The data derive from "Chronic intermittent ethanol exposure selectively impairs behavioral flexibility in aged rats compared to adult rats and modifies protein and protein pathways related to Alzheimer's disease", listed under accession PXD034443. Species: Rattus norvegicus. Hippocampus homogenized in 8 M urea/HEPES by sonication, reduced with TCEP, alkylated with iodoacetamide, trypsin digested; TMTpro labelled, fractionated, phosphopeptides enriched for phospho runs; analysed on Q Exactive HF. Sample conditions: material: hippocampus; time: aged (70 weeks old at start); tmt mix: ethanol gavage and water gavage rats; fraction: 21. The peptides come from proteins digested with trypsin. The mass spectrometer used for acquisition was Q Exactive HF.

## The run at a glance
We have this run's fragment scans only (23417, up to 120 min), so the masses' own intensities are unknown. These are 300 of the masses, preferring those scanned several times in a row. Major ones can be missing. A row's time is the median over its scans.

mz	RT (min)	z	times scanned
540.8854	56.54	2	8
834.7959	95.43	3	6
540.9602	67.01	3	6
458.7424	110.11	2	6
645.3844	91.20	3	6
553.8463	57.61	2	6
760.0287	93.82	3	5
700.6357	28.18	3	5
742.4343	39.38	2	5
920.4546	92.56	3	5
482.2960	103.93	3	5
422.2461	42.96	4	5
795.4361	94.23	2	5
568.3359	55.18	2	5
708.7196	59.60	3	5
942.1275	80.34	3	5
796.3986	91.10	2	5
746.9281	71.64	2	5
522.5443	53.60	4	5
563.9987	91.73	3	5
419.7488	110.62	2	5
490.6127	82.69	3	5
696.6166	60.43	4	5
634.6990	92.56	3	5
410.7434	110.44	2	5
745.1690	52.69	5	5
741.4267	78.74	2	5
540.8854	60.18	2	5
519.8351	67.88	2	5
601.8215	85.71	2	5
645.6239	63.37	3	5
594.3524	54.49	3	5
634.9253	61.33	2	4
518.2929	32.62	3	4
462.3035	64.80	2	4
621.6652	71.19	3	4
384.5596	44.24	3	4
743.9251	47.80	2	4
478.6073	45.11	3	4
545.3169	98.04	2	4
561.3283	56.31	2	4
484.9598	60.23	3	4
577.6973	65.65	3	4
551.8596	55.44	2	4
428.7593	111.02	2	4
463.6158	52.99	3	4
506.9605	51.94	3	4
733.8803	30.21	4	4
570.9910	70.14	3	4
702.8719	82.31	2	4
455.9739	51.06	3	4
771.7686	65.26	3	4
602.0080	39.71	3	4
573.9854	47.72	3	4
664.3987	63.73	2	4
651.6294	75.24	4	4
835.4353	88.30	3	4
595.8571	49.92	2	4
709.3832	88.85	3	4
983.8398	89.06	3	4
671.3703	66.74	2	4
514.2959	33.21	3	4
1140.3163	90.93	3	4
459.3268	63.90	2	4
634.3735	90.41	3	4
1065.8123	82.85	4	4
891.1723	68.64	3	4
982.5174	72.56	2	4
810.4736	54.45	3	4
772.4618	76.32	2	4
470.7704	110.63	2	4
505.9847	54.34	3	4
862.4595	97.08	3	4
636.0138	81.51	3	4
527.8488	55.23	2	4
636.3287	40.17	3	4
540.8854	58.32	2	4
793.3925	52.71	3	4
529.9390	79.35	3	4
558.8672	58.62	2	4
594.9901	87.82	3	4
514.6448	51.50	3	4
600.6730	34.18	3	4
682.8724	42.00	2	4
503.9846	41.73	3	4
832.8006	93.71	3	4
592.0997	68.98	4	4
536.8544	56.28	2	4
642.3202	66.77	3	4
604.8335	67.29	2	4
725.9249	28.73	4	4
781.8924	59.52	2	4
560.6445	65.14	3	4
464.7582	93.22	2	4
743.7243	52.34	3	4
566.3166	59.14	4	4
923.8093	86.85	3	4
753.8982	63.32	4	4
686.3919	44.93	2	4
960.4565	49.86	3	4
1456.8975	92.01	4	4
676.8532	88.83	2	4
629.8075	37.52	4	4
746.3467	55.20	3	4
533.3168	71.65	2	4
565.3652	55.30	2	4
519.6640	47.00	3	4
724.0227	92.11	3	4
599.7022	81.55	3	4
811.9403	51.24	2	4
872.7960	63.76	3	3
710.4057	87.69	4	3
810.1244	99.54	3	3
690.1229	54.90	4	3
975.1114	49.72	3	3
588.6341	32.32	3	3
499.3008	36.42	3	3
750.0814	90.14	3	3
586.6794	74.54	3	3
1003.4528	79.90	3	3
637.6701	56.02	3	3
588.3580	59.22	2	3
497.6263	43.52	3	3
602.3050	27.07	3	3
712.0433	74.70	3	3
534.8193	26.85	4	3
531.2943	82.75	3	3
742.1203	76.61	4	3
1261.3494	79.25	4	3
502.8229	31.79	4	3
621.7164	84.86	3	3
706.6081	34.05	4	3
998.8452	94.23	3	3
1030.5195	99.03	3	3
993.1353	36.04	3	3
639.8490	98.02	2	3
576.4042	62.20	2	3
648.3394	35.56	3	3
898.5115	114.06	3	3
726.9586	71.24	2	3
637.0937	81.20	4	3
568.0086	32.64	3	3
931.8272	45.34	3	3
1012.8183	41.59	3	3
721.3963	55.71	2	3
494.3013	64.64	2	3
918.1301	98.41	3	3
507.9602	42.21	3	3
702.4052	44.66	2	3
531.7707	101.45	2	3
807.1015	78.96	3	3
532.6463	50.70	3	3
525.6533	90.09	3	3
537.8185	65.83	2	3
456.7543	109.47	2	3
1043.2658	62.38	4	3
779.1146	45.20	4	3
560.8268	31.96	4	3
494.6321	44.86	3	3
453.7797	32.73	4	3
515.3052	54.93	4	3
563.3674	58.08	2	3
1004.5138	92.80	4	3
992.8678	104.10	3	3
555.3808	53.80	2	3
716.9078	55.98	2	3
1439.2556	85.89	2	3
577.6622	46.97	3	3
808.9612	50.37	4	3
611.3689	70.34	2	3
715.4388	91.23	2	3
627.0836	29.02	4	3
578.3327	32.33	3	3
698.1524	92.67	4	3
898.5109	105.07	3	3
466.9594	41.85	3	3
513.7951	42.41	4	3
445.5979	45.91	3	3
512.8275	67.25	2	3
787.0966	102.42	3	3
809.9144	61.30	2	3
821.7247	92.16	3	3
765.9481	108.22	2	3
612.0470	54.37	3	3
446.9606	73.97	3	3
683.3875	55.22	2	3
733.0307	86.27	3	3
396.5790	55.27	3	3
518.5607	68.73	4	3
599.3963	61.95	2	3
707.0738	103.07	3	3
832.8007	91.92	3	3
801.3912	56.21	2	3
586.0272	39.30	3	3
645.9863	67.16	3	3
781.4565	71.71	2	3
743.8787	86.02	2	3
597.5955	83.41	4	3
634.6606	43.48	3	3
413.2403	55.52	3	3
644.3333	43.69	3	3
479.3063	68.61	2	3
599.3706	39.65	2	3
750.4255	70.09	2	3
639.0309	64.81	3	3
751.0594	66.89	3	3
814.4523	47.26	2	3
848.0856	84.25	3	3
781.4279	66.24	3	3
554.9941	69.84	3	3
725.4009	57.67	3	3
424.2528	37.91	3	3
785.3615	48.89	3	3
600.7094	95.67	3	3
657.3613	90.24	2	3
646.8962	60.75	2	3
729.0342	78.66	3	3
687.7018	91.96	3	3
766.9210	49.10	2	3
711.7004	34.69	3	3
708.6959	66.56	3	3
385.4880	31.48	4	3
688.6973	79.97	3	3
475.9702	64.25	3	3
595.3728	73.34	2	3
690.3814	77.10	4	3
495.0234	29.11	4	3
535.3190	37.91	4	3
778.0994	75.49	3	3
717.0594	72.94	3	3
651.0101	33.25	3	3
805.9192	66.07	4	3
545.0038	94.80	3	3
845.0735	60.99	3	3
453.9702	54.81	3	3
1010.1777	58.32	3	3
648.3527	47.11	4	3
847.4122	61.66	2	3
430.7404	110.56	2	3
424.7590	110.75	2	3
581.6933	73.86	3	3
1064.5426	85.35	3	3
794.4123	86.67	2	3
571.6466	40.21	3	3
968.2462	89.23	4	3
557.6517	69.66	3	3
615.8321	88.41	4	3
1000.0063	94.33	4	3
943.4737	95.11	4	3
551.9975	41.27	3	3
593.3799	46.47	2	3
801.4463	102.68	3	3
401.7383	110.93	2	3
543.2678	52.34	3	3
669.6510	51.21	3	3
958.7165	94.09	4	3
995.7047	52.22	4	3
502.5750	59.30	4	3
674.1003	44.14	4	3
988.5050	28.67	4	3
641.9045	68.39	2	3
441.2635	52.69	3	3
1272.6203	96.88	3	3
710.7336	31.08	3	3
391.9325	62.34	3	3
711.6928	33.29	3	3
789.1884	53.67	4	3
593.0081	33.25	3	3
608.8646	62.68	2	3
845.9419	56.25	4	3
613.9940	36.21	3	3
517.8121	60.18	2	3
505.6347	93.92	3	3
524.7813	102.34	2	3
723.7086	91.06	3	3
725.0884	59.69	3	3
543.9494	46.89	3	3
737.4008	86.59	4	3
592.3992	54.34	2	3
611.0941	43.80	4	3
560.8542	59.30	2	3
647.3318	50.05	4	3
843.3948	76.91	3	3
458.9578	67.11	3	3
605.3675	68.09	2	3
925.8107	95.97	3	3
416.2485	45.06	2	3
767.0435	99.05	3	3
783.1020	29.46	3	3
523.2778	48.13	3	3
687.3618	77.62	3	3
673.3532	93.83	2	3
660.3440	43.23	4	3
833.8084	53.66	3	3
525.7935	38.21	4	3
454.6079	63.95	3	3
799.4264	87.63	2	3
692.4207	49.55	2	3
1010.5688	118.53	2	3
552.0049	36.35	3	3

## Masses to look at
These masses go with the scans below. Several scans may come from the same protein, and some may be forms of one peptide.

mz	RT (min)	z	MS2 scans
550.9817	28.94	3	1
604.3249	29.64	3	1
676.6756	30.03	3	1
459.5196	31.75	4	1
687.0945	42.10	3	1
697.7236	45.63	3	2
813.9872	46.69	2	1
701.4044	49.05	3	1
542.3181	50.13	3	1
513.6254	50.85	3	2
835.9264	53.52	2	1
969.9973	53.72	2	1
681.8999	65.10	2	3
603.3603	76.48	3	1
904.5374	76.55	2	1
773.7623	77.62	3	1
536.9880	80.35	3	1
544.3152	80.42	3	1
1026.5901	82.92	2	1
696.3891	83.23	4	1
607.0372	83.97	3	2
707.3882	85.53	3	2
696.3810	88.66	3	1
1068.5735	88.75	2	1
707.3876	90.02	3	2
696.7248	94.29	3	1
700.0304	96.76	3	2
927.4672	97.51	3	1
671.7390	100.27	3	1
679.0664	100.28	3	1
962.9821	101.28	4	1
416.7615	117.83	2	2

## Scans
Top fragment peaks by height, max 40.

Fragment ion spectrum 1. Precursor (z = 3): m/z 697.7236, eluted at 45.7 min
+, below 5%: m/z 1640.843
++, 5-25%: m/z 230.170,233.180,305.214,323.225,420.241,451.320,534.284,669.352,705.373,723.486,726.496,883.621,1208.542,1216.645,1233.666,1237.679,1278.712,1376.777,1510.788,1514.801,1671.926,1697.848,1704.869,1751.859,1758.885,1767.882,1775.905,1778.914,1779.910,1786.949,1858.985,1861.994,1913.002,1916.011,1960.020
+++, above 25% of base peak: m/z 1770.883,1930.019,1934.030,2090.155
Peak identities: 451.32 is y1 | 883.62 is y2 | 1671.93 is y9 | 420.24 is b1 | 705.37 is b4 | 1208.54 is b8 | 1640.84 is b9 | 305.21 is tag ion
Candidate peptides: {"[TMTpro]-DLGN[Deamidated]MEENK[TMTpro]K[TMTpro]": "doubtful"}
Source protein: CD166 antigen (Alcam, O35112), if the peptide is right

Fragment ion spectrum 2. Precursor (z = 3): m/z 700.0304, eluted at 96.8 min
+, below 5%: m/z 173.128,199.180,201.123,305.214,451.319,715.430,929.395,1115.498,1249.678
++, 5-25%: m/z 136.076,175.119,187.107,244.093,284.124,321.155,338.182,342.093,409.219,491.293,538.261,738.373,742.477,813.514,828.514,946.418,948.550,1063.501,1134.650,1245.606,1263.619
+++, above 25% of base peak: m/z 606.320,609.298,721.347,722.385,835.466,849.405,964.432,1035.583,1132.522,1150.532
Peak identities: 175.12 is y1 | 338.18 is y2 | 409.22 is y3 | 538.26 is y4 | 609.30 is y5 | 722.39 is y6 | 835.47 is y7 | 948.55 is y8 | 1035.58 is y9 | 1134.65 is y10 | 1249.68 is y11 | 491.29 is b1 | 606.32 is b2 | 721.35 is b3 | 849.41 is b4 | 964.43 is b5 | 1063.50 is b6 | 1150.53 is b7 | 1263.62 is b8 | 321.16 is y2-NH3 | 738.37 is y13-NH3(2+) | 946.42 is b5-H2O | 1132.52 is b7-H2O | 1245.61 is b8-H2O | 173.13 is internal SL-CO | 187.11 is internal VS | 201.12 is internal SL | 244.09 is internal DQ | 136.08 is Y immonium | 305.21 is tag ion
Candidate peptides: {"[TMTpro]-WDDQDVSLLLAEAYR": "confident"}
Source protein: TBC1 domain family, member 22a (Tbc1d22a, A0A8I5ZPV1)

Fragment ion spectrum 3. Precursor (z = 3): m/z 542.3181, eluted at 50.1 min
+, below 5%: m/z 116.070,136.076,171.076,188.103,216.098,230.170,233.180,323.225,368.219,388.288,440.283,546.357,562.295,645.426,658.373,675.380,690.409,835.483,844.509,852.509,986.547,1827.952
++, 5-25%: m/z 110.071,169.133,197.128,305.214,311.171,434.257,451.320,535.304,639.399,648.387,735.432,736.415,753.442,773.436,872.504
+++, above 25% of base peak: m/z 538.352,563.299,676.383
Peak identities: 451.32 is y1 | 538.35 is y2 | 639.40 is y3 | 753.44 is y4 | 852.51 is y5 | 434.26 is b1 | 563.30 is b2 | 676.38 is b3 | 773.44 is b4 | 872.50 is b5 | 986.55 is b6 | 735.43 is y4-H2O | 736.42 is y4-NH3 | 368.22 is y4-H2O(2+) | 835.48 is y5-NH3 | 658.37 is b3-H2O | 535.30 is a2 | 648.39 is a3 | 844.51 is a5 | 169.13 is internal PV-CO | 188.10 is internal NT-CO | 197.13 is internal PV | 216.10 is internal NT | 311.17 is internal PVN | 305.21 is tag ion
Candidate peptides: {"[TMTpro]-EELPVNTSK[TMTpro]": "confident"}
Source protein: Protein LYRIC (Mtdh, Q9Z1W6)

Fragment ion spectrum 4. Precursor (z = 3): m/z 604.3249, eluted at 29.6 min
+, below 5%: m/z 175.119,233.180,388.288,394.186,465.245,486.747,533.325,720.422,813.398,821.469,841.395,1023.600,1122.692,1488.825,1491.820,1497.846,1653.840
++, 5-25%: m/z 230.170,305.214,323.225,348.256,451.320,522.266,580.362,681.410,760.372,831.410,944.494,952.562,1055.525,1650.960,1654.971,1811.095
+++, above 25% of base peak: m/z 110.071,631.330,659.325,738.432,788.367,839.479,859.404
Peak identities: 451.32 is y1 | 580.36 is y2 | 681.41 is y3 | 738.43 is y4 | 839.48 is y5 | 952.56 is y6 | 1023.60 is y7 | 465.25 is b1 | 522.27 is b2 | 659.33 is b3 | 788.37 is b4 | 859.40 is b5 | 486.75 is b6(2+) | 720.42 is y4-H2O | 821.47 is y5-H2O | 841.40 is b5-H2O | 1055.53 is b7-H2O | 631.33 is a3 | 760.37 is a4 | 831.41 is a5 | 110.07 is H immonium | 305.21 is tag ion
Candidate peptides: {"[TMTpro]-C[Carbamidomethyl]GHEALTGTEK[TMTpro]": "confident"}
Source protein: Myelin proteolipid protein (Plp1, P60203)

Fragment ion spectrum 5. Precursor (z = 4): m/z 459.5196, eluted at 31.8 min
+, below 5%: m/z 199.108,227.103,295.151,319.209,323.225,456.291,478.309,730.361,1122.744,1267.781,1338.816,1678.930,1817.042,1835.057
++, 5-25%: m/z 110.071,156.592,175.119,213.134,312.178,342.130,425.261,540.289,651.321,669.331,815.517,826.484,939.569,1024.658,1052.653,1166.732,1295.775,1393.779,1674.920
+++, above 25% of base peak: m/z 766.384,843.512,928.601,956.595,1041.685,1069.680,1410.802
Peak identities: 175.12 is y1 | 312.18 is y2 | 156.59 is y2(2+) | 425.26 is y3 | 213.13 is y3(2+) | 540.29 is y4 | 669.33 is y5 | 766.38 is y6 | 843.51 is b4 | 956.60 is b5 | 1069.68 is b6 | 1166.73 is b7 | 1295.78 is b8 | 1410.80 is b9 | 295.15 is y2-NH3 | 651.32 is y5-H2O | 826.48 is b4-NH3 | 939.57 is b5-NH3 | 1052.65 is b6-NH3 | 1393.78 is b9-NH3 | 815.52 is a4 | 928.60 is a5 | 1041.69 is a6 | 1267.78 is a8 | 1835.06 is p | 199.11 is internal PE-CO | 227.10 is internal PE | 342.13 is internal PED | 110.07 is H immonium
Candidate peptides: {"[TMTpro]-RRPELIPEDLHR": "confident"}
Source protein: Rho guanine nucleotide exchange factor 12 (Arhgef12, Q5BMA6)

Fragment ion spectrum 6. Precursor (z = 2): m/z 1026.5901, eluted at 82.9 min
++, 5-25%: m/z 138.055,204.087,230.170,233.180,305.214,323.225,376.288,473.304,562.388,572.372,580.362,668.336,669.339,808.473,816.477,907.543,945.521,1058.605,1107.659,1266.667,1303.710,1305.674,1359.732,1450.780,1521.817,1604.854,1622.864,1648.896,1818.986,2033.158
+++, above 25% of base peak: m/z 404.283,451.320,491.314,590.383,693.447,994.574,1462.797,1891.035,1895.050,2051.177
Peak identities: 451.32 is y1 | 580.36 is y2 | 693.45 is y3 | 808.47 is y4 | 907.54 is y5 | 994.57 is y6 | 1107.66 is y7 | 1462.80 is y10 | 1648.90 is y12 | 404.28 is b1 | 491.31 is b2 | 590.38 is b3 | 816.48 is b5 | 945.52 is b6 | 1058.61 is b7 | 1359.73 is b10 | 473.30 is b2-H2O | 572.37 is b3-H2O | 376.29 is a1 | 562.39 is a3 | 305.21 is tag ion
Candidate peptides: {"[TMTpro]-VSVPEEISVDLEK[TMTpro]": "confident"}
Source protein: Rho guanine nucleotide exchange factor 12 (Arhgef12, Q5BMA6)

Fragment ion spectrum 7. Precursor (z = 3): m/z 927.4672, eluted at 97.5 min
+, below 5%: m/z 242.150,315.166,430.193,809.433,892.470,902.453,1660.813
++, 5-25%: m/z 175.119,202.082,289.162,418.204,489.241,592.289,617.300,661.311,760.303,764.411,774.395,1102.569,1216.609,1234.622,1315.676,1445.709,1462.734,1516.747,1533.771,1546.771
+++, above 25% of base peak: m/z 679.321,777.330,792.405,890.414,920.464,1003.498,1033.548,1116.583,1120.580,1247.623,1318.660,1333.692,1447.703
Peak identities: 175.12 is y1 | 289.16 is y2 | 418.20 is y3 | 489.24 is y4 | 617.30 is y5 | 777.33 is y6 | 890.41 is y7 | 1003.50 is y8 | 1116.58 is y9 | 1247.62 is y10 | 1318.66 is y11 | 1447.70 is y12 | 1546.77 is y13 | 1660.81 is y14 | 592.29 is b3 | 679.32 is b4 | 792.41 is b5 | 920.46 is b6 | 1033.55 is b7 | 1120.58 is b8 | 1234.62 is b9 | 1333.69 is b10 | 1462.73 is b11 | 1533.77 is b12 | 760.30 is y6-NH3 | 661.31 is b4-H2O | 774.40 is b5-H2O | 902.45 is b6-H2O | 1102.57 is b8-H2O | 1216.61 is b9-H2O | 1315.68 is b10-H2O | 1445.71 is b11-NH3 | 1516.75 is b12-NH3 | 764.41 is a5 | 892.47 is a6 | 202.08 is internal SN | 242.15 is internal LQ | 315.17 is internal LSN | 430.19 is internal SNVE
Candidate peptides: {"[TMTpro]-DGDSLQLSNVEAMLILC[Carbamidomethyl]QAENR": "confident"}
Source protein: Trafficking protein particle complex subunit 10 (Trappc10, F1MAQ4)

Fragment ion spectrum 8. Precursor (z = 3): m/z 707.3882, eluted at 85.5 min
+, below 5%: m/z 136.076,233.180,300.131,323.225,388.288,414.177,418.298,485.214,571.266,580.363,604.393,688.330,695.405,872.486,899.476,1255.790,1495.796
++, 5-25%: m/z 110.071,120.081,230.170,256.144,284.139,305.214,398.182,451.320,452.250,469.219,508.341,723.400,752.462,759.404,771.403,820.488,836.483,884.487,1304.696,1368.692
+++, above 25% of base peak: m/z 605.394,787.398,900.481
Peak identities: 451.32 is y1 | 508.34 is y2 | 605.39 is y3 | 752.46 is y4 | 688.33 is b3 | 787.40 is b4 | 900.48 is b5 | 1368.69 is b9 | 759.40 is a4 | 872.49 is a5 | 256.14 is internal PW-CO | 284.14 is internal PW | 398.18 is internal PWN | 469.22 is internal PWNA | 120.08 is F immonium | 136.08 is Y immonium | 305.21 is tag ion
Candidate peptides: {"[TMTpro]-M[Dioxidation]YGVLPWNAFPGK[TMTpro]": "fairly confident"}
Source protein: Myelin proteolipid protein (Plp1, P60203)

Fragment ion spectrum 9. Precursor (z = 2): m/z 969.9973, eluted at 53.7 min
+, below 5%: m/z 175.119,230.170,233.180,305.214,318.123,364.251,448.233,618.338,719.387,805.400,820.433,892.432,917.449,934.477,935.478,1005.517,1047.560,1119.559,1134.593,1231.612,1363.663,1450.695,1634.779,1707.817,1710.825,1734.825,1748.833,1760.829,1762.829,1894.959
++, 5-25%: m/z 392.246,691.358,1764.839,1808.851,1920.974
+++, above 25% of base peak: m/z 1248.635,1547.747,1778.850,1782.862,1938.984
Peak identities: 175.12 is y1 | 448.23 is y3 | 618.34 is y5 | 719.39 is y6 | 820.43 is y7 | 934.48 is y8 | 1047.56 is y9 | 1134.59 is y10 | 1248.64 is y11 | 1363.66 is y12 | 1450.70 is y13 | 1547.75 is y14 | 392.25 is b1 | 691.36 is b4 | 805.40 is b5 | 892.43 is b6 | 1005.52 is b7 | 1119.56 is b8 | 318.12 is y2-NH3 | 917.45 is y8-NH3 | 1231.61 is y11-NH3 | 364.25 is a1 | 1938.98 is p | 305.21 is tag ion | 935.48 is y8 M+1
Candidate peptides: {"[TMTpro]-SPSDNSLNTTGIIC[Carbamidomethyl]R": "confident"}
Source protein: Trafficking protein particle complex subunit 10 (Trappc10, F1MAQ4)

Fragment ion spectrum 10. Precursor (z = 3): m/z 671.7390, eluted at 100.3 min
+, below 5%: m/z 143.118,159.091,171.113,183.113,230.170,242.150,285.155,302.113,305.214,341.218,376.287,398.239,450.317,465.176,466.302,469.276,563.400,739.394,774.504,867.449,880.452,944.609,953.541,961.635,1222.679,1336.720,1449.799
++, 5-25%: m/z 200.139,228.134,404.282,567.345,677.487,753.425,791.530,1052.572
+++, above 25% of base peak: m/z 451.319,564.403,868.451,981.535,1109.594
Peak identities: 451.32 is y1 | 564.40 is y2 | 677.49 is y3 | 791.53 is y4 | 961.64 is y6 | 404.28 is b1 | 567.35 is b2 | 753.43 is b3 | 868.45 is b4 | 981.54 is b5 | 1052.57 is b6 | 1109.59 is b7 | 1222.68 is b8 | 1336.72 is b9 | 1449.80 is b10 | 774.50 is y4-NH3 | 944.61 is y6-NH3 | 376.29 is a1 | 953.54 is a5 | 143.12 is internal GL-CO | 171.11 is internal GL | 200.14 is internal LN-CO | 228.13 is internal LN | 242.15 is internal LAG | 285.16 is internal GLN | 302.11 is internal WD | 341.22 is internal LNL | 398.24 is internal GLNL | 465.18 is internal YWD | 159.09 is W immonium | 305.21 is tag ion
Candidate peptides: {"[TMTpro]-VYWDLAGLNLIK[TMTpro]": "confident"}
Source protein: T-cell immunomodulatory protein (Itfg1, Q8R4E1)

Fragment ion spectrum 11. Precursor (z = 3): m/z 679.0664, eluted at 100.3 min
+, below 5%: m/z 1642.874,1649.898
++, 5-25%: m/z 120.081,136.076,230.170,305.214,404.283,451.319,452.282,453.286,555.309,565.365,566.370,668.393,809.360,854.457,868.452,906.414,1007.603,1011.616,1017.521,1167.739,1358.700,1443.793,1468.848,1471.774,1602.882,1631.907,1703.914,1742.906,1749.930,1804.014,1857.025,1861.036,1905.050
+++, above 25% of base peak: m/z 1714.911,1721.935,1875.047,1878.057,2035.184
Peak identities: none
Candidate peptides: unknown

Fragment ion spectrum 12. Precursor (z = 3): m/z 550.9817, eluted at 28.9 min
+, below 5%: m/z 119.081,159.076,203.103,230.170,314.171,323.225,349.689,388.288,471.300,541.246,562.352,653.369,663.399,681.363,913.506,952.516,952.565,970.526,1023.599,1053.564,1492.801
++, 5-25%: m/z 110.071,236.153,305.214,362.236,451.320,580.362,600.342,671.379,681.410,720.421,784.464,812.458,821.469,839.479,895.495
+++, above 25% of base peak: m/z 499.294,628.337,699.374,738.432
Relative to scan 4, this peptide measures about 160.03 Da lighter. Shared peaks include scan 4's y1, y2, y3, y4, y5, y6 and y7. Shifted by that mass: that scan's b2 to 362.24 (b1 here), b3 to 499.29 (b2 here), b4 to 628.34 (b3 here), b5 to 699.37 (b4 here).
Peak identities: 451.32 is y1 | 580.36 is y2 | 681.41 is y3 | 738.43 is y4 | 839.48 is y5 | 952.57 is y6 | 1023.60 is y7 | 362.24 is b1 | 499.29 is b2 | 628.34 is b3 | 699.37 is b4 | 812.46 is b5 | 913.51 is b6 | 970.53 is b7 | 562.35 is y2-H2O | 663.40 is y3-H2O | 720.42 is y4-H2O | 821.47 is y5-H2O | 681.36 is b4-H2O | 895.50 is b6-H2O | 952.52 is b7-H2O | 1053.56 is b8-H2O | 471.30 is a2 | 600.34 is a3 | 671.38 is a4 | 784.46 is a5 | 159.08 is internal TG | 314.17 is internal EAL | 110.07 is H immonium | 305.21 is tag ion
Candidate peptides: {"[TMTpro]-GHEALTGTEK[TMTpro]": "confident"}
Source protein: Myelin proteolipid protein (Plp1, P60203)

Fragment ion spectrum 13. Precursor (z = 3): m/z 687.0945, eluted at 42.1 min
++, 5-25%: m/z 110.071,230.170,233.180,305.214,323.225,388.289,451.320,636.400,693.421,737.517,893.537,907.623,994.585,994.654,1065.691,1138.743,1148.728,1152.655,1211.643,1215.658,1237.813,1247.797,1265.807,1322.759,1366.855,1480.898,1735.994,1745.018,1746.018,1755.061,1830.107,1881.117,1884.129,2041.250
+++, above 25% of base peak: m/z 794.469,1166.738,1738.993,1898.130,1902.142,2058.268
Peak identities: 451.32 is y1 | 636.40 is y3 | 693.42 is y4 | 794.47 is y5 | 893.54 is y6 | 994.59 is y7 | 1152.66 is y9 | 1322.76 is y11 | 737.52 is b1 | 907.62 is b3 | 994.65 is b4 | 1065.69 is b5 | 1166.74 is b6 | 1265.81 is b7 | 1366.86 is b8 | 1480.90 is b10 | 1148.73 is b6-H2O | 1247.80 is b7-H2O | 1138.74 is a6 | 1237.81 is a7 | 305.21 is tag ion
Candidate peptides: {"[TMTpro]-K[TMTpro]GLSATVTGGQK[TMTpro]": "confident"}
Source protein: Myelin proteolipid protein (Plp1, P60203)

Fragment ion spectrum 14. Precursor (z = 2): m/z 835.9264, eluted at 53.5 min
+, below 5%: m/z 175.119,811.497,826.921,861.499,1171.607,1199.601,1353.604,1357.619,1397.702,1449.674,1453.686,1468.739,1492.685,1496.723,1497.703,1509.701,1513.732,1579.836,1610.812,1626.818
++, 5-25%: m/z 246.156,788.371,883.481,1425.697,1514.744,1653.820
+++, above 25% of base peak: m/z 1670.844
Peak identities: 175.12 is y1 | 246.16 is y2 | 788.37 is y7 | 883.48 is b6 | 1199.60 is b9 | 1425.70 is b11 | 1496.72 is b12 | 1171.61 is a9 | 1397.70 is a11 | 1468.74 is a12 | 826.92 is p-H2O(2+) | 1670.84 is p
Candidate peptides: {"[TMTpro]-LGTVADC[Carbamidomethyl]GVPEAR + a sodium ion in place of a proton (+21.982 Da) (site open)": "tentative"}
Source protein: Succinate-semialdehyde dehydrogenase, mitochondrial (Aldh5a1, P51650), if the peptide is right

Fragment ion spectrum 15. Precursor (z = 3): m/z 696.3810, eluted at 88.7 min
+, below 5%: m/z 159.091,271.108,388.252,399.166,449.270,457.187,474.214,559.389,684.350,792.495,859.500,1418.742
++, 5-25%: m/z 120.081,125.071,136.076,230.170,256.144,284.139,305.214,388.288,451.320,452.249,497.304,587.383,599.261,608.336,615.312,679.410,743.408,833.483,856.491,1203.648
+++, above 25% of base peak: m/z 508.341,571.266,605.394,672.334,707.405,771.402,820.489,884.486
Relative to scan 8, this peptide measures about 33.02 Da lighter. The peaks in common include that scan's y1, y2 and y3.
Peak identities: 451.32 is y1 | 508.34 is y2 | 605.39 is y3 | 1203.65 is y8 | 452.25 is b1 | 615.31 is b2 | 672.33 is b3 | 771.40 is b4 | 884.49 is b5 | 587.38 is y3-H2O | 608.34 is b3-CH4SO | 707.41 is b4-CH4SO | 820.49 is b5-CH4SO | 1418.74 is b10-CH4SO | 743.41 is a4 | 856.49 is a5 | 256.14 is internal PW-CO | 284.14 is internal PW | 599.26 is internal PWN[Ammonia-loss]AF | 120.08 is F immonium | 136.08 is Y immonium | 159.09 is W immonium | 305.21 is tag ion
Candidate peptides: {"[TMTpro]-M[Oxidation]YGVLPWN[Ammonia-loss]AFPGK[TMTpro]": "leaning"}
Source protein: Myelin proteolipid protein (Plp1, P60203), if the peptide is right

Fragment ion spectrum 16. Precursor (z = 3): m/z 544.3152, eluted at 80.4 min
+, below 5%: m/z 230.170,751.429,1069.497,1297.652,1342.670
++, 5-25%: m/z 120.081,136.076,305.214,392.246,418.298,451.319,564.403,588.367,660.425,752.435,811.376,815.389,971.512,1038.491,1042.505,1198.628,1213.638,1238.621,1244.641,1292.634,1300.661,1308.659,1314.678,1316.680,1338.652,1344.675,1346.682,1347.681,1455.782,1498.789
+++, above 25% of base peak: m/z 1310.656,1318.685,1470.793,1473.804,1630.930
Peak identities: none
Candidate peptides: no reliable match

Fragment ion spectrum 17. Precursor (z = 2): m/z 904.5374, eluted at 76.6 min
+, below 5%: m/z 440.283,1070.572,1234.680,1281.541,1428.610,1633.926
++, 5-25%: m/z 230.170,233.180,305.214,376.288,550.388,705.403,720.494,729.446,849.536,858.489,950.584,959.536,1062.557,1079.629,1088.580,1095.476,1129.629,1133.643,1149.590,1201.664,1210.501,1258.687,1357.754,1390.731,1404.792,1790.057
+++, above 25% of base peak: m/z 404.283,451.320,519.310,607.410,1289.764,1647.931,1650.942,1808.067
Peak identities: 451.32 is y1 | 550.39 is y2 | 607.41 is y3 | 720.49 is y4 | 849.54 is y5 | 950.58 is y6 | 1079.63 is y7 | 1289.76 is y9 | 1404.79 is y10 | 404.28 is b1 | 519.31 is b2 | 729.45 is b4 | 858.49 is b5 | 959.54 is b6 | 1088.58 is b7 | 1201.66 is b8 | 1258.69 is b9 | 1357.75 is b10 | 1070.57 is b7-H2O | 376.29 is a1 | 1808.07 is p | 305.21 is tag ion
Candidate peptides: {"[TMTpro]-VDPLETEIGVK[TMTpro]": "confident"}
Source protein: Ubiquitin-protein ligase E3A (Ube3a, A0ABK0L068)

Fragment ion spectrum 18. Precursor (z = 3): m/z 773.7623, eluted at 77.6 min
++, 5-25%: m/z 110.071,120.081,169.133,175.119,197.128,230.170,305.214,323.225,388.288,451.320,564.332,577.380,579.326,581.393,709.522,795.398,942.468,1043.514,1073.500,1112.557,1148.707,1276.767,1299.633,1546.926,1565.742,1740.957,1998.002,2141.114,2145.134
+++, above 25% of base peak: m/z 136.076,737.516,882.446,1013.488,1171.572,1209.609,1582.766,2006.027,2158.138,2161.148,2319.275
Peak identities: 175.12 is y1 | 579.33 is y5 | 795.40 is y7 | 942.47 is y8 | 1043.51 is y9 | 1171.57 is y10 | 1299.63 is y11 | 1582.77 is y13 | 737.52 is b1 | 1148.71 is b4 | 1276.77 is b5 | 1740.96 is b9 | 1565.74 is y13-NH3 | 709.52 is a1 | 2319.28 is p | 120.08 is F immonium | 305.21 is tag ion
Candidate peptides: {"[TMTpro]-K[TMTpro]PWQQTFSEVFGTR": "confident"}
Source protein: Palmitoyltransferase (Zdhhc21, A6J842)

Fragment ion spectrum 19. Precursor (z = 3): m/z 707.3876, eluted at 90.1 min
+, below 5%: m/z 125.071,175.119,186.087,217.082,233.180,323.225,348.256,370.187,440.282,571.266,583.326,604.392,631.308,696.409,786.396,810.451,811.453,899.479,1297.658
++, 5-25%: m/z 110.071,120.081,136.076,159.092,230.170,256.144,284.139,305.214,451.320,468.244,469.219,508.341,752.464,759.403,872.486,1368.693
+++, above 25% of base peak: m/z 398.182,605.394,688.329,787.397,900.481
The same precursor as scan 8, but 5 min later. Recurring here: that scan's b3, b4, b5, b9, y1, y2, y3 and y4.
Peak identities: 451.32 is y1 | 508.34 is y2 | 605.39 is y3 | 752.46 is y4 | 468.24 is b1 | 631.31 is b2 | 688.33 is b3 | 787.40 is b4 | 900.48 is b5 | 1297.66 is b8 | 1368.69 is b9 | 759.40 is a4 | 872.49 is a5 | 186.09 is internal NA | 256.14 is internal PW-CO | 284.14 is internal PW | 398.18 is internal PWN | 469.22 is internal PWNA | 120.08 is F immonium | 136.08 is Y immonium | 159.09 is W immonium | 305.21 is tag ion
Candidate peptides: {"[TMTpro]-M[Dioxidation]YGVLPWNAFPGK[TMTpro]": "fairly confident"}
Source protein: Myelin proteolipid protein (Plp1, P60203)

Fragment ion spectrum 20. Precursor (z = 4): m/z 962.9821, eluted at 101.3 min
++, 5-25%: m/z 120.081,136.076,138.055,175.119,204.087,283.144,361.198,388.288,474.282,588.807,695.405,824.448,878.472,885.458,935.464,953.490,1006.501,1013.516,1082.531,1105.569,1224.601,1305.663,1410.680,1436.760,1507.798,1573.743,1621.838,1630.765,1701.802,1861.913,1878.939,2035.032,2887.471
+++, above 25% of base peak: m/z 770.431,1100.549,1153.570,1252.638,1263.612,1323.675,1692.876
Peak identities: 175.12 is y1 | 361.20 is y2 | 474.28 is y3 | 770.43 is y6 | 885.46 is y7 | 1013.52 is y8 | 1100.55 is y9 | 1263.61 is y10 | 1410.68 is y11 | 1573.74 is y12 | 1630.77 is y13 | 1701.80 is y14 | 695.41 is b3 | 824.45 is b4 | 953.49 is b5 | 1082.53 is b6 | 1153.57 is b7 | 1252.64 is b8 | 1323.68 is b9 | 1436.76 is b10 | 1507.80 is b11 | 1621.84 is b12 | 1692.88 is b13 | 1878.94 is b15 | 2035.03 is b17 | 1305.66 is b9-H2O | 1861.91 is b15-NH3 | 120.08 is F immonium | 136.08 is Y immonium
Candidate peptides: {"FDK[TMTpro]EEEAVAIANAADVGLAGYFYSQDPAQIWR": "confident"}
Source protein: Succinate-semialdehyde dehydrogenase, mitochondrial (Aldh5a1, P51650)

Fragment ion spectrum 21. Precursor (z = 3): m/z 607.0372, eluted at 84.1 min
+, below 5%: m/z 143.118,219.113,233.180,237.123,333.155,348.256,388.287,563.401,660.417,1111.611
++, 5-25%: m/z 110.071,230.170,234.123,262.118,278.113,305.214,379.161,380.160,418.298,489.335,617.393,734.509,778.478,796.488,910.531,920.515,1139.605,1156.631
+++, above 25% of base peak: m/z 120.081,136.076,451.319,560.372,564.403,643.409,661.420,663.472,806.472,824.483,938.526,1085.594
Peak identities: 451.32 is y1 | 564.40 is y2 | 663.47 is y3 | 734.51 is y4 | 418.30 is b1 | 489.34 is b2 | 560.37 is b3 | 661.42 is b4 | 824.48 is b5 | 938.53 is b6 | 1085.59 is b7 | 1156.63 is b8 | 643.41 is b4-H2O | 806.47 is b5-H2O | 920.52 is b6-H2O | 1139.61 is b8-NH3 | 796.49 is a5 | 910.53 is a6 | 219.11 is internal FA | 234.12 is internal NF-CO | 262.12 is internal NF | 278.11 is internal YN | 333.16 is internal NFA | 379.16 is internal TYN | 120.08 is F immonium | 136.08 is Y immonium | 305.21 is tag ion
Candidate peptides: {"[TMTpro]-IAATYNFAVLK[TMTpro]": "confident"}
Source protein: Myelin proteolipid protein (Plp1, P60203)

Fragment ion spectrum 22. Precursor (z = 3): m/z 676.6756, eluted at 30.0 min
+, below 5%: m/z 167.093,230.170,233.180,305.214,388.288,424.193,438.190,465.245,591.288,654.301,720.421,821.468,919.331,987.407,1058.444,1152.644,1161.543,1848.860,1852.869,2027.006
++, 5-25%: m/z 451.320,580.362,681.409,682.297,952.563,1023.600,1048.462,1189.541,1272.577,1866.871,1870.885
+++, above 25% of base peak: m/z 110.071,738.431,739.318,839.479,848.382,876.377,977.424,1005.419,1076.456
Compared with scan 4, the neutral mass is about 217.05 Da heavier. Shared peaks include that scan's b1, y1, y2, y3, y4, y5, y6 and y7. Shifted by that mass: that scan's b2 to 739.32 (b4 here), b3 to 876.38 (b5 here), b4 to 1005.42 (b6 here), b5 to 1076.46 (b7 here).
Peak identities: 451.32 is y1 | 580.36 is y2 | 681.41 is y3 | 738.43 is y4 | 839.48 is y5 | 952.56 is y6 | 1023.60 is y7 | 1152.64 is y8 | 465.25 is b1 | 682.30 is b3 | 739.32 is b4 | 876.38 is b5 | 1005.42 is b6 | 1076.46 is b7 | 1189.54 is b8 | 720.42 is y4-H2O | 821.47 is y5-H2O | 987.41 is b6-H2O | 1058.44 is b7-H2O | 1272.58 is b9-H2O | 654.30 is a3 | 848.38 is a5 | 977.42 is a6 | 1048.46 is a7 | 1161.54 is a8 | 110.07 is H immonium | 305.21 is tag ion
Candidate peptides: {"[TMTpro]-C[Carbamidomethyl]GC[Carbamidomethyl]GHEALTGTEK[TMTpro]": "confident"}
Source protein: Myelin proteolipid protein (Plp1, P60203)

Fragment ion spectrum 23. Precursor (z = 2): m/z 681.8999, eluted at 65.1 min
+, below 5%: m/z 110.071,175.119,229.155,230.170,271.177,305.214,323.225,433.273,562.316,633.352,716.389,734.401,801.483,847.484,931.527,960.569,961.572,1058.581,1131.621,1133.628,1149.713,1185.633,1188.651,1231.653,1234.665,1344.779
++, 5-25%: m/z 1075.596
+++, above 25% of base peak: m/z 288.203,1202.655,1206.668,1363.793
Peak identities: 175.12 is y1 | 288.20 is y2 | 801.48 is y7 | 433.27 is b1 | 562.32 is b2 | 633.35 is b3 | 734.40 is b4 | 847.48 is b5 | 960.57 is b6 | 1075.60 is b7 | 271.18 is y2-NH3 | 716.39 is b4-H2O | 305.21 is tag ion | 961.57 is b6 M+1
Candidate peptides: {"[TMTpro]-QEATLLDLR": "confident"}
Source protein: Trafficking protein particle complex subunit 10 (Trappc10, F1MAQ4)

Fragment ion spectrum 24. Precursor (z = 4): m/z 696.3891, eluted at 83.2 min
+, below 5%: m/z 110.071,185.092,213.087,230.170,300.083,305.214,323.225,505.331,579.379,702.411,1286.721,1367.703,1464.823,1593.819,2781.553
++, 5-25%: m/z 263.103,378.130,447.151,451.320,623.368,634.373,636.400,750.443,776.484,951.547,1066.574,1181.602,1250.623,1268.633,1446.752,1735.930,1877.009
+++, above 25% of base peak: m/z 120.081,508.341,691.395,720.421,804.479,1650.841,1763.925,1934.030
Peak identities: 451.32 is y1 | 508.34 is y2 | 579.38 is y3 | 636.40 is y4 | 750.44 is y5 | 1286.72 is b9 | 1446.75 is b10 | 1593.82 is b11 | 1650.84 is b12 | 1763.93 is b13 | 1877.01 is b14 | 1934.03 is b15 | 1735.93 is a13 | 120.08 is F immonium | 305.21 is tag ion
Candidate peptides: {"[TMTpro]-LC[Carbamidomethyl]LGVRPGEC[Carbamidomethyl]FGLLGVNGAGK[TMTpro]": "confident"}
Source protein: ATP-binding cassette sub-family A member 2 (Abca2, Q9ESR9)

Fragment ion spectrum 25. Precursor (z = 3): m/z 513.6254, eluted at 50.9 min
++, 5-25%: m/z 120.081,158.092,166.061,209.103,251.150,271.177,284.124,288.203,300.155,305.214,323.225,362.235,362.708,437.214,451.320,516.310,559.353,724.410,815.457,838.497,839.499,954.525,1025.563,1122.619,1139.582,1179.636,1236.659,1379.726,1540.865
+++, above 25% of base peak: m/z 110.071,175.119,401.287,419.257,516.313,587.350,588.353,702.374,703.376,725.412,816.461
Peak identities: 175.12 is y1 | 288.20 is y2 | 401.29 is y3 | 516.31 is y4 | 724.41 is y6 | 362.71 is y6(2+) | 362.24 is b1 | 419.26 is b2 | 516.31 is b3 | 587.35 is b4 | 702.37 is b5 | 815.46 is b6 | 158.09 is y1-NH3 | 271.18 is y2-NH3 | 559.35 is a4 | 209.10 is internal HA | 251.15 is internal LH | 284.12 is internal PAD | 300.16 is internal ADL | 437.21 is internal ADLH | 110.07 is H immonium | 305.21 is tag ion
Candidate peptides: {"[TMTpro]-GGPADLHADLLR": "confident"}
Source protein: Succinate-semialdehyde dehydrogenase, mitochondrial (Aldh5a1, P51650)

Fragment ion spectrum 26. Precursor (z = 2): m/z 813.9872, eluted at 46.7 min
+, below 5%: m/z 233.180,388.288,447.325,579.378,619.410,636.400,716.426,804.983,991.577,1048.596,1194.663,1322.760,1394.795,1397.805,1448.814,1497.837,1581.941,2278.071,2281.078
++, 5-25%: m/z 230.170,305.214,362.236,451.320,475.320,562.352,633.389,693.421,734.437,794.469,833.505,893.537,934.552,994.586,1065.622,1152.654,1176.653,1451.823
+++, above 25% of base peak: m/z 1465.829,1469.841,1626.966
Relative to scan 13, the neutral mass is about 432.30 Da lighter. The peaks in common include that scan's y1, y3, y4, y5, y6, y7 and y9. Moved by the same mass: that scan's b3 to 475.32 (b2 here), b4 to 562.35 (b3 here), b5 to 633.39 (b4 here), b6 to 734.44 (b5 here), b7 to 833.51 (b6 here).
Peak identities: 451.32 is y1 | 579.38 is y2 | 636.40 is y3 | 693.42 is y4 | 794.47 is y5 | 893.54 is y6 | 994.59 is y7 | 1065.62 is y8 | 1152.65 is y9 | 362.24 is b1 | 475.32 is b2 | 562.35 is b3 | 633.39 is b4 | 734.44 is b5 | 833.51 is b6 | 934.55 is b7 | 991.58 is b8 | 1048.60 is b9 | 1176.65 is b10 | 716.43 is b5-H2O | 447.33 is a2 | 804.98 is p-H2O(2+) | 1626.97 is p | 305.21 is tag ion
Candidate peptides: {"[TMTpro]-GLSATVTGGQK[TMTpro]": "confident"}
Source protein: Myelin proteolipid protein (Plp1, P60203)

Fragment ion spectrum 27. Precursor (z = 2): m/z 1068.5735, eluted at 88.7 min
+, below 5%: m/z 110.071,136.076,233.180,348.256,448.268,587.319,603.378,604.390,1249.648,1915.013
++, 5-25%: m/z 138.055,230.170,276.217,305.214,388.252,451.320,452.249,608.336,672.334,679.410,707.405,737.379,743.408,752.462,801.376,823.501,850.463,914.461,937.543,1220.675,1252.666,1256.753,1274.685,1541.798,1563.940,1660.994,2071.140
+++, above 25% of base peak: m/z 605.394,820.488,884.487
Against scan 8, the neutral mass is about 15.99 Da heavier. Recurring here: that scan's y1, y3 and y4.
Peak identities: 451.32 is y1 | 605.39 is y3 | 752.46 is y4 | 823.50 is y5 | 937.54 is y6 | 1252.67 is y8 | 452.25 is b1 | 672.33 is b3 | 884.49 is b5 | 608.34 is b3-CH4SO | 707.41 is b4-CH4SO | 820.49 is b5-CH4SO | 1249.65 is b8-CH4SO | 587.32 is a2 | 136.08 is Y immonium | 305.21 is tag ion
Candidate peptides: {"[TMTpro]-M[Oxidation]YGVLPW[Dioxidation]NAFPGK[TMTpro]": "fairly confident"}
Source protein: Myelin proteolipid protein (Plp1, P60203)

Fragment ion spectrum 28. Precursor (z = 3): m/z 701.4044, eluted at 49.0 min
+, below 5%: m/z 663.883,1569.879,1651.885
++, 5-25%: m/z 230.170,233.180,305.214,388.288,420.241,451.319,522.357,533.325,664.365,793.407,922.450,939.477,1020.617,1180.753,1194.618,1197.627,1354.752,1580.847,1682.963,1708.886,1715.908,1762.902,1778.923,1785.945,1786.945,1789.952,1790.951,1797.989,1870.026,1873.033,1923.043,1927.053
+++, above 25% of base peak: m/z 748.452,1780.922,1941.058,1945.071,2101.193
Peak identities: 451.32 is y1 | 522.36 is y2 | 748.45 is y4 | 1180.75 is y5 | 1569.88 is y8 | 1682.96 is y9 | 420.24 is b1 | 533.33 is b2 | 664.37 is b3 | 793.41 is b4 | 922.45 is b5 | 1354.75 is b6 | 1580.85 is b8 | 1651.89 is b9 | 305.21 is tag ion
Candidate peptides: {"[TMTpro]-DIMEEK[TMTpro]PEAK[TMTpro]": "confident"}
Source protein: Cytochrome c oxidase assembly protein COX19 (Cox19, D3ZIS5)

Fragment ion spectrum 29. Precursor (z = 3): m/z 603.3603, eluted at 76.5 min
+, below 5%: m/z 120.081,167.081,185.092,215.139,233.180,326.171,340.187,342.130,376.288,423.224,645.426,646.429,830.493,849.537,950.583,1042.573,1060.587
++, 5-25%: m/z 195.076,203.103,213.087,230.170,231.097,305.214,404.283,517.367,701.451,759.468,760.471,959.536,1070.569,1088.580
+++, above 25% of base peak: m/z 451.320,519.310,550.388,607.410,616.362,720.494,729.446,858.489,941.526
Same neutral mass as scan 17, at another charge and at about the same time. The peaks in common include that scan's b6, b7, y1, y2, y3, y4, y5 and y6.
Peak identities: 451.32 is y1 | 550.39 is y2 | 607.41 is y3 | 720.49 is y4 | 849.54 is y5 | 950.58 is y6 | 404.28 is b1 | 519.31 is b2 | 616.36 is b3 | 729.45 is b4 | 858.49 is b5 | 959.54 is b6 | 1088.58 is b7 | 941.53 is b6-H2O | 1070.57 is b7-H2O | 376.29 is a1 | 701.45 is a4 | 830.49 is a5 | 1060.59 is a7 | 185.09 is internal DP-CO | 203.10 is internal ET-CO | 213.09 is internal DP | 231.10 is internal ET | 326.17 is internal DPL | 340.19 is internal PLE | 305.21 is tag ion
Candidate peptides: {"[TMTpro]-VDPLETEIGVK[TMTpro]": "confident"}
Source protein: Ubiquitin-protein ligase E3A (Ube3a, A0ABK0L068)

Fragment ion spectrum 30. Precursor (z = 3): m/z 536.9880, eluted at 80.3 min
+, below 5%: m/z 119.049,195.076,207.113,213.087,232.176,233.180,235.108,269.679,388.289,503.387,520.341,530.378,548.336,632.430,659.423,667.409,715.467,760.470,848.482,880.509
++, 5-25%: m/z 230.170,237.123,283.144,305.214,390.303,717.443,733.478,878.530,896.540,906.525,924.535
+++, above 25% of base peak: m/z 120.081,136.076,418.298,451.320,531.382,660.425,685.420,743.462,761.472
Peak identities: 451.32 is y1 | 269.68 is y2(2+) | 685.42 is y3 | 848.48 is y4 | 418.30 is b1 | 531.38 is b2 | 660.43 is b3 | 761.47 is b4 | 924.54 is b5 | 520.34 is y2-H2O | 667.41 is y3-H2O | 743.46 is b4-H2O | 906.53 is b5-H2O | 390.30 is a1 | 503.39 is a2 | 632.43 is a3 | 733.48 is a4 | 896.54 is a5 | 207.11 is internal FS-CO | 235.11 is internal FS | 120.08 is F immonium | 136.08 is Y immonium | 305.21 is tag ion
Candidate peptides: {"[TMTpro]-LIETYFSK[TMTpro]": "confident"}
Source protein: Myelin proteolipid protein (Plp1, P60203)

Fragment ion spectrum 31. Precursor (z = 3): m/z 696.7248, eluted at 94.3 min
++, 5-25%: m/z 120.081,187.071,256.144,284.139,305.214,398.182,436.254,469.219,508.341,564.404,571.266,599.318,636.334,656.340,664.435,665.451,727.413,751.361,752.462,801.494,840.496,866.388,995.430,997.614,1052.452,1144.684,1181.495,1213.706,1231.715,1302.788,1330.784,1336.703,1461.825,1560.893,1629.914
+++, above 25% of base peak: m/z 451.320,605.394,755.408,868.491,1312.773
Relative to scan 19, this peptide measures about 31.99 Da lighter. Shared peaks include scan 19's y1, y2, y3 and y4. Moved by the same mass: scan 19's b1 to 436.25, b2 to 599.32, b3 to 656.34, b4 to 755.41, b5 to 868.49.
Peak identities: 451.32 is y1 | 508.34 is y2 | 605.39 is y3 | 752.46 is y4 | 436.25 is b1 | 599.32 is b2 | 656.34 is b3 | 755.41 is b4 | 868.49 is b5 | 1336.70 is b9 | 727.41 is a4 | 840.50 is a5 | 256.14 is internal PW-CO | 284.14 is internal PW | 398.18 is internal PWN | 469.22 is internal PWNA | 120.08 is F immonium | 305.21 is tag ion
Candidate peptides: {"[TMTpro]-MYGVLPWNAFPGK[TMTpro]": "confident"}
Source protein: Myelin proteolipid protein (Plp1, P60203)
Another precursor seems to contribute: [TMTpro]-VIFHPVFSVMVSASEDATIK[TMTpro] (4+), giving 564.40 is y2 | 664.44 is b3 | 665.45 is y3 | 801.49 is b4 | 997.61 is b6 | 1144.68 is b7 | 1231.72 is b8 | 1330.78 is b9 | 1461.83 is b10 | 1560.89 is b11

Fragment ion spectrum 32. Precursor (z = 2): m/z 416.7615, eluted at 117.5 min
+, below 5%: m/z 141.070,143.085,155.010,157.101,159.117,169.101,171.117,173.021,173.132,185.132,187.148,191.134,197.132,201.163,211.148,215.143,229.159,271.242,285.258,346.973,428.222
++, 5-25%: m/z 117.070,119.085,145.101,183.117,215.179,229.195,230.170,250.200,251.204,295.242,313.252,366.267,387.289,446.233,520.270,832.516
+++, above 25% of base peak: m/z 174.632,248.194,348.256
Peak identities: none
Candidate peptides: unidentified

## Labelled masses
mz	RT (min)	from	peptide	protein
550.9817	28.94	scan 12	[TMTpro]-GHEALTGTEK[TMTpro]	Plp1
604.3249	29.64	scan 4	[TMTpro]-C[Carbamidomethyl]GHEALTGTEK[TMTpro]	Plp1
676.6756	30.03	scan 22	[TMTpro]-C[Carbamidomethyl]GC[Carbamidomethyl]GHEALTGTEK[TMTpro]	Plp1
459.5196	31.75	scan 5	[TMTpro]-RRPELIPEDLHR	Arhgef12
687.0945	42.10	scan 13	[TMTpro]-K[TMTpro]GLSATVTGGQK[TMTpro]	Plp1
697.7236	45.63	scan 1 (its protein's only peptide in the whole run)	[TMTpro]-DLGN[Deamidated]MEENK[TMTpro]K[TMTpro] (only a guess)	Alcam, if the peptide is right (rests on one peptide)
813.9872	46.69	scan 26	[TMTpro]-GLSATVTGGQK[TMTpro]	Plp1
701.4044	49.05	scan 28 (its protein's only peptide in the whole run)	[TMTpro]-DIMEEK[TMTpro]PEAK[TMTpro]	Cox19 (rests on one peptide)
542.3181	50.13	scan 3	[TMTpro]-EELPVNTSK[TMTpro]	Mtdh
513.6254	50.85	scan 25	[TMTpro]-GGPADLHADLLR	Aldh5a1
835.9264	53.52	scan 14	[TMTpro]-LGTVADC[Carbamidomethyl]GVPEAR with a sodium ion in place of a proton (+21.982 Da) (unlocalised) (only a guess)	Aldh5a1, if the peptide is right
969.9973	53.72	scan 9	[TMTpro]-SPSDNSLNTTGIIC[Carbamidomethyl]R	Trappc10
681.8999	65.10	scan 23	[TMTpro]-QEATLLDLR	Trappc10
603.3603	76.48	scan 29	[TMTpro]-VDPLETEIGVK[TMTpro]	Ube3a
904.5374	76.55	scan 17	[TMTpro]-VDPLETEIGVK[TMTpro]	Ube3a
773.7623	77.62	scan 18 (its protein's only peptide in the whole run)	[TMTpro]-K[TMTpro]PWQQTFSEVFGTR	Zdhhc21 (rests on one peptide)
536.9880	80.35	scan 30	[TMTpro]-LIETYFSK[TMTpro]	Plp1
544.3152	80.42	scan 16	unassigned	-
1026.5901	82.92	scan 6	[TMTpro]-VSVPEEISVDLEK[TMTpro]	Arhgef12
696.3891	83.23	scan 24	[TMTpro]-LC[Carbamidomethyl]LGVRPGEC[Carbamidomethyl]FGLLGVNGAGK[TMTpro]	Abca2
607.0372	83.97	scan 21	[TMTpro]-IAATYNFAVLK[TMTpro]	Plp1
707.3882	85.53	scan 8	[TMTpro]-M[Dioxidation]YGVLPWNAFPGK[TMTpro]	Plp1
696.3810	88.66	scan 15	[TMTpro]-M[Oxidation]YGVLPWN[Ammonia-loss]AFPGK[TMTpro] (uncertain)	Plp1, if the peptide is right
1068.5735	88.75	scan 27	[TMTpro]-M[Oxidation]YGVLPW[Dioxidation]NAFPGK[TMTpro]	Plp1
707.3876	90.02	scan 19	[TMTpro]-M[Dioxidation]YGVLPWNAFPGK[TMTpro]	Plp1
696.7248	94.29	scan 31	[TMTpro]-MYGVLPWNAFPGK[TMTpro]	Plp1
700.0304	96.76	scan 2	[TMTpro]-WDDQDVSLLLAEAYR	Tbc1d22a
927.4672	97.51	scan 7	[TMTpro]-DGDSLQLSNVEAMLILC[Carbamidomethyl]QAENR	Trappc10
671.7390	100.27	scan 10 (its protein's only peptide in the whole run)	[TMTpro]-VYWDLAGLNLIK[TMTpro]	Itfg1 (rests on one peptide)
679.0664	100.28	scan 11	unassigned	-
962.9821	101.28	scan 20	FDK[TMTpro]EEEAVAIANAADVGLAGYFYSQDPAQIWR	Aldh5a1
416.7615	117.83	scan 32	unassigned	-

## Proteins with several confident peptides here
- Scans 4, 8, 12, 13, 19, 21, 22, 26, 27, 30 and 31: 8 peptides of Myelin proteolipid protein (Plp1, P60203). These scans cover residues 33-53, 111-122, 206-218 and 259-269 of its 277 residues. Scan 15 may belong here too.
- Scans 5 and 6: 2 peptides of Rho guanine nucleotide exchange factor 12 (Arhgef12, Q5BMA6). These scans cover residues 438-462 of its 1546 residues.
- Scans 7, 9 and 23: 3 peptides of Trafficking protein particle complex subunit 10 (Trappc10, F1MAQ4). These scans cover residues 299-307, 683-697 and 817-838 of its 1259 residues.
- Scans 20 and 25: 2 peptides of Succinate-semialdehyde dehydrogenase, mitochondrial (Aldh5a1, P51650). These scans cover residues 37-48 and 437-468 of its 523 residues. Scan 14 may belong here too.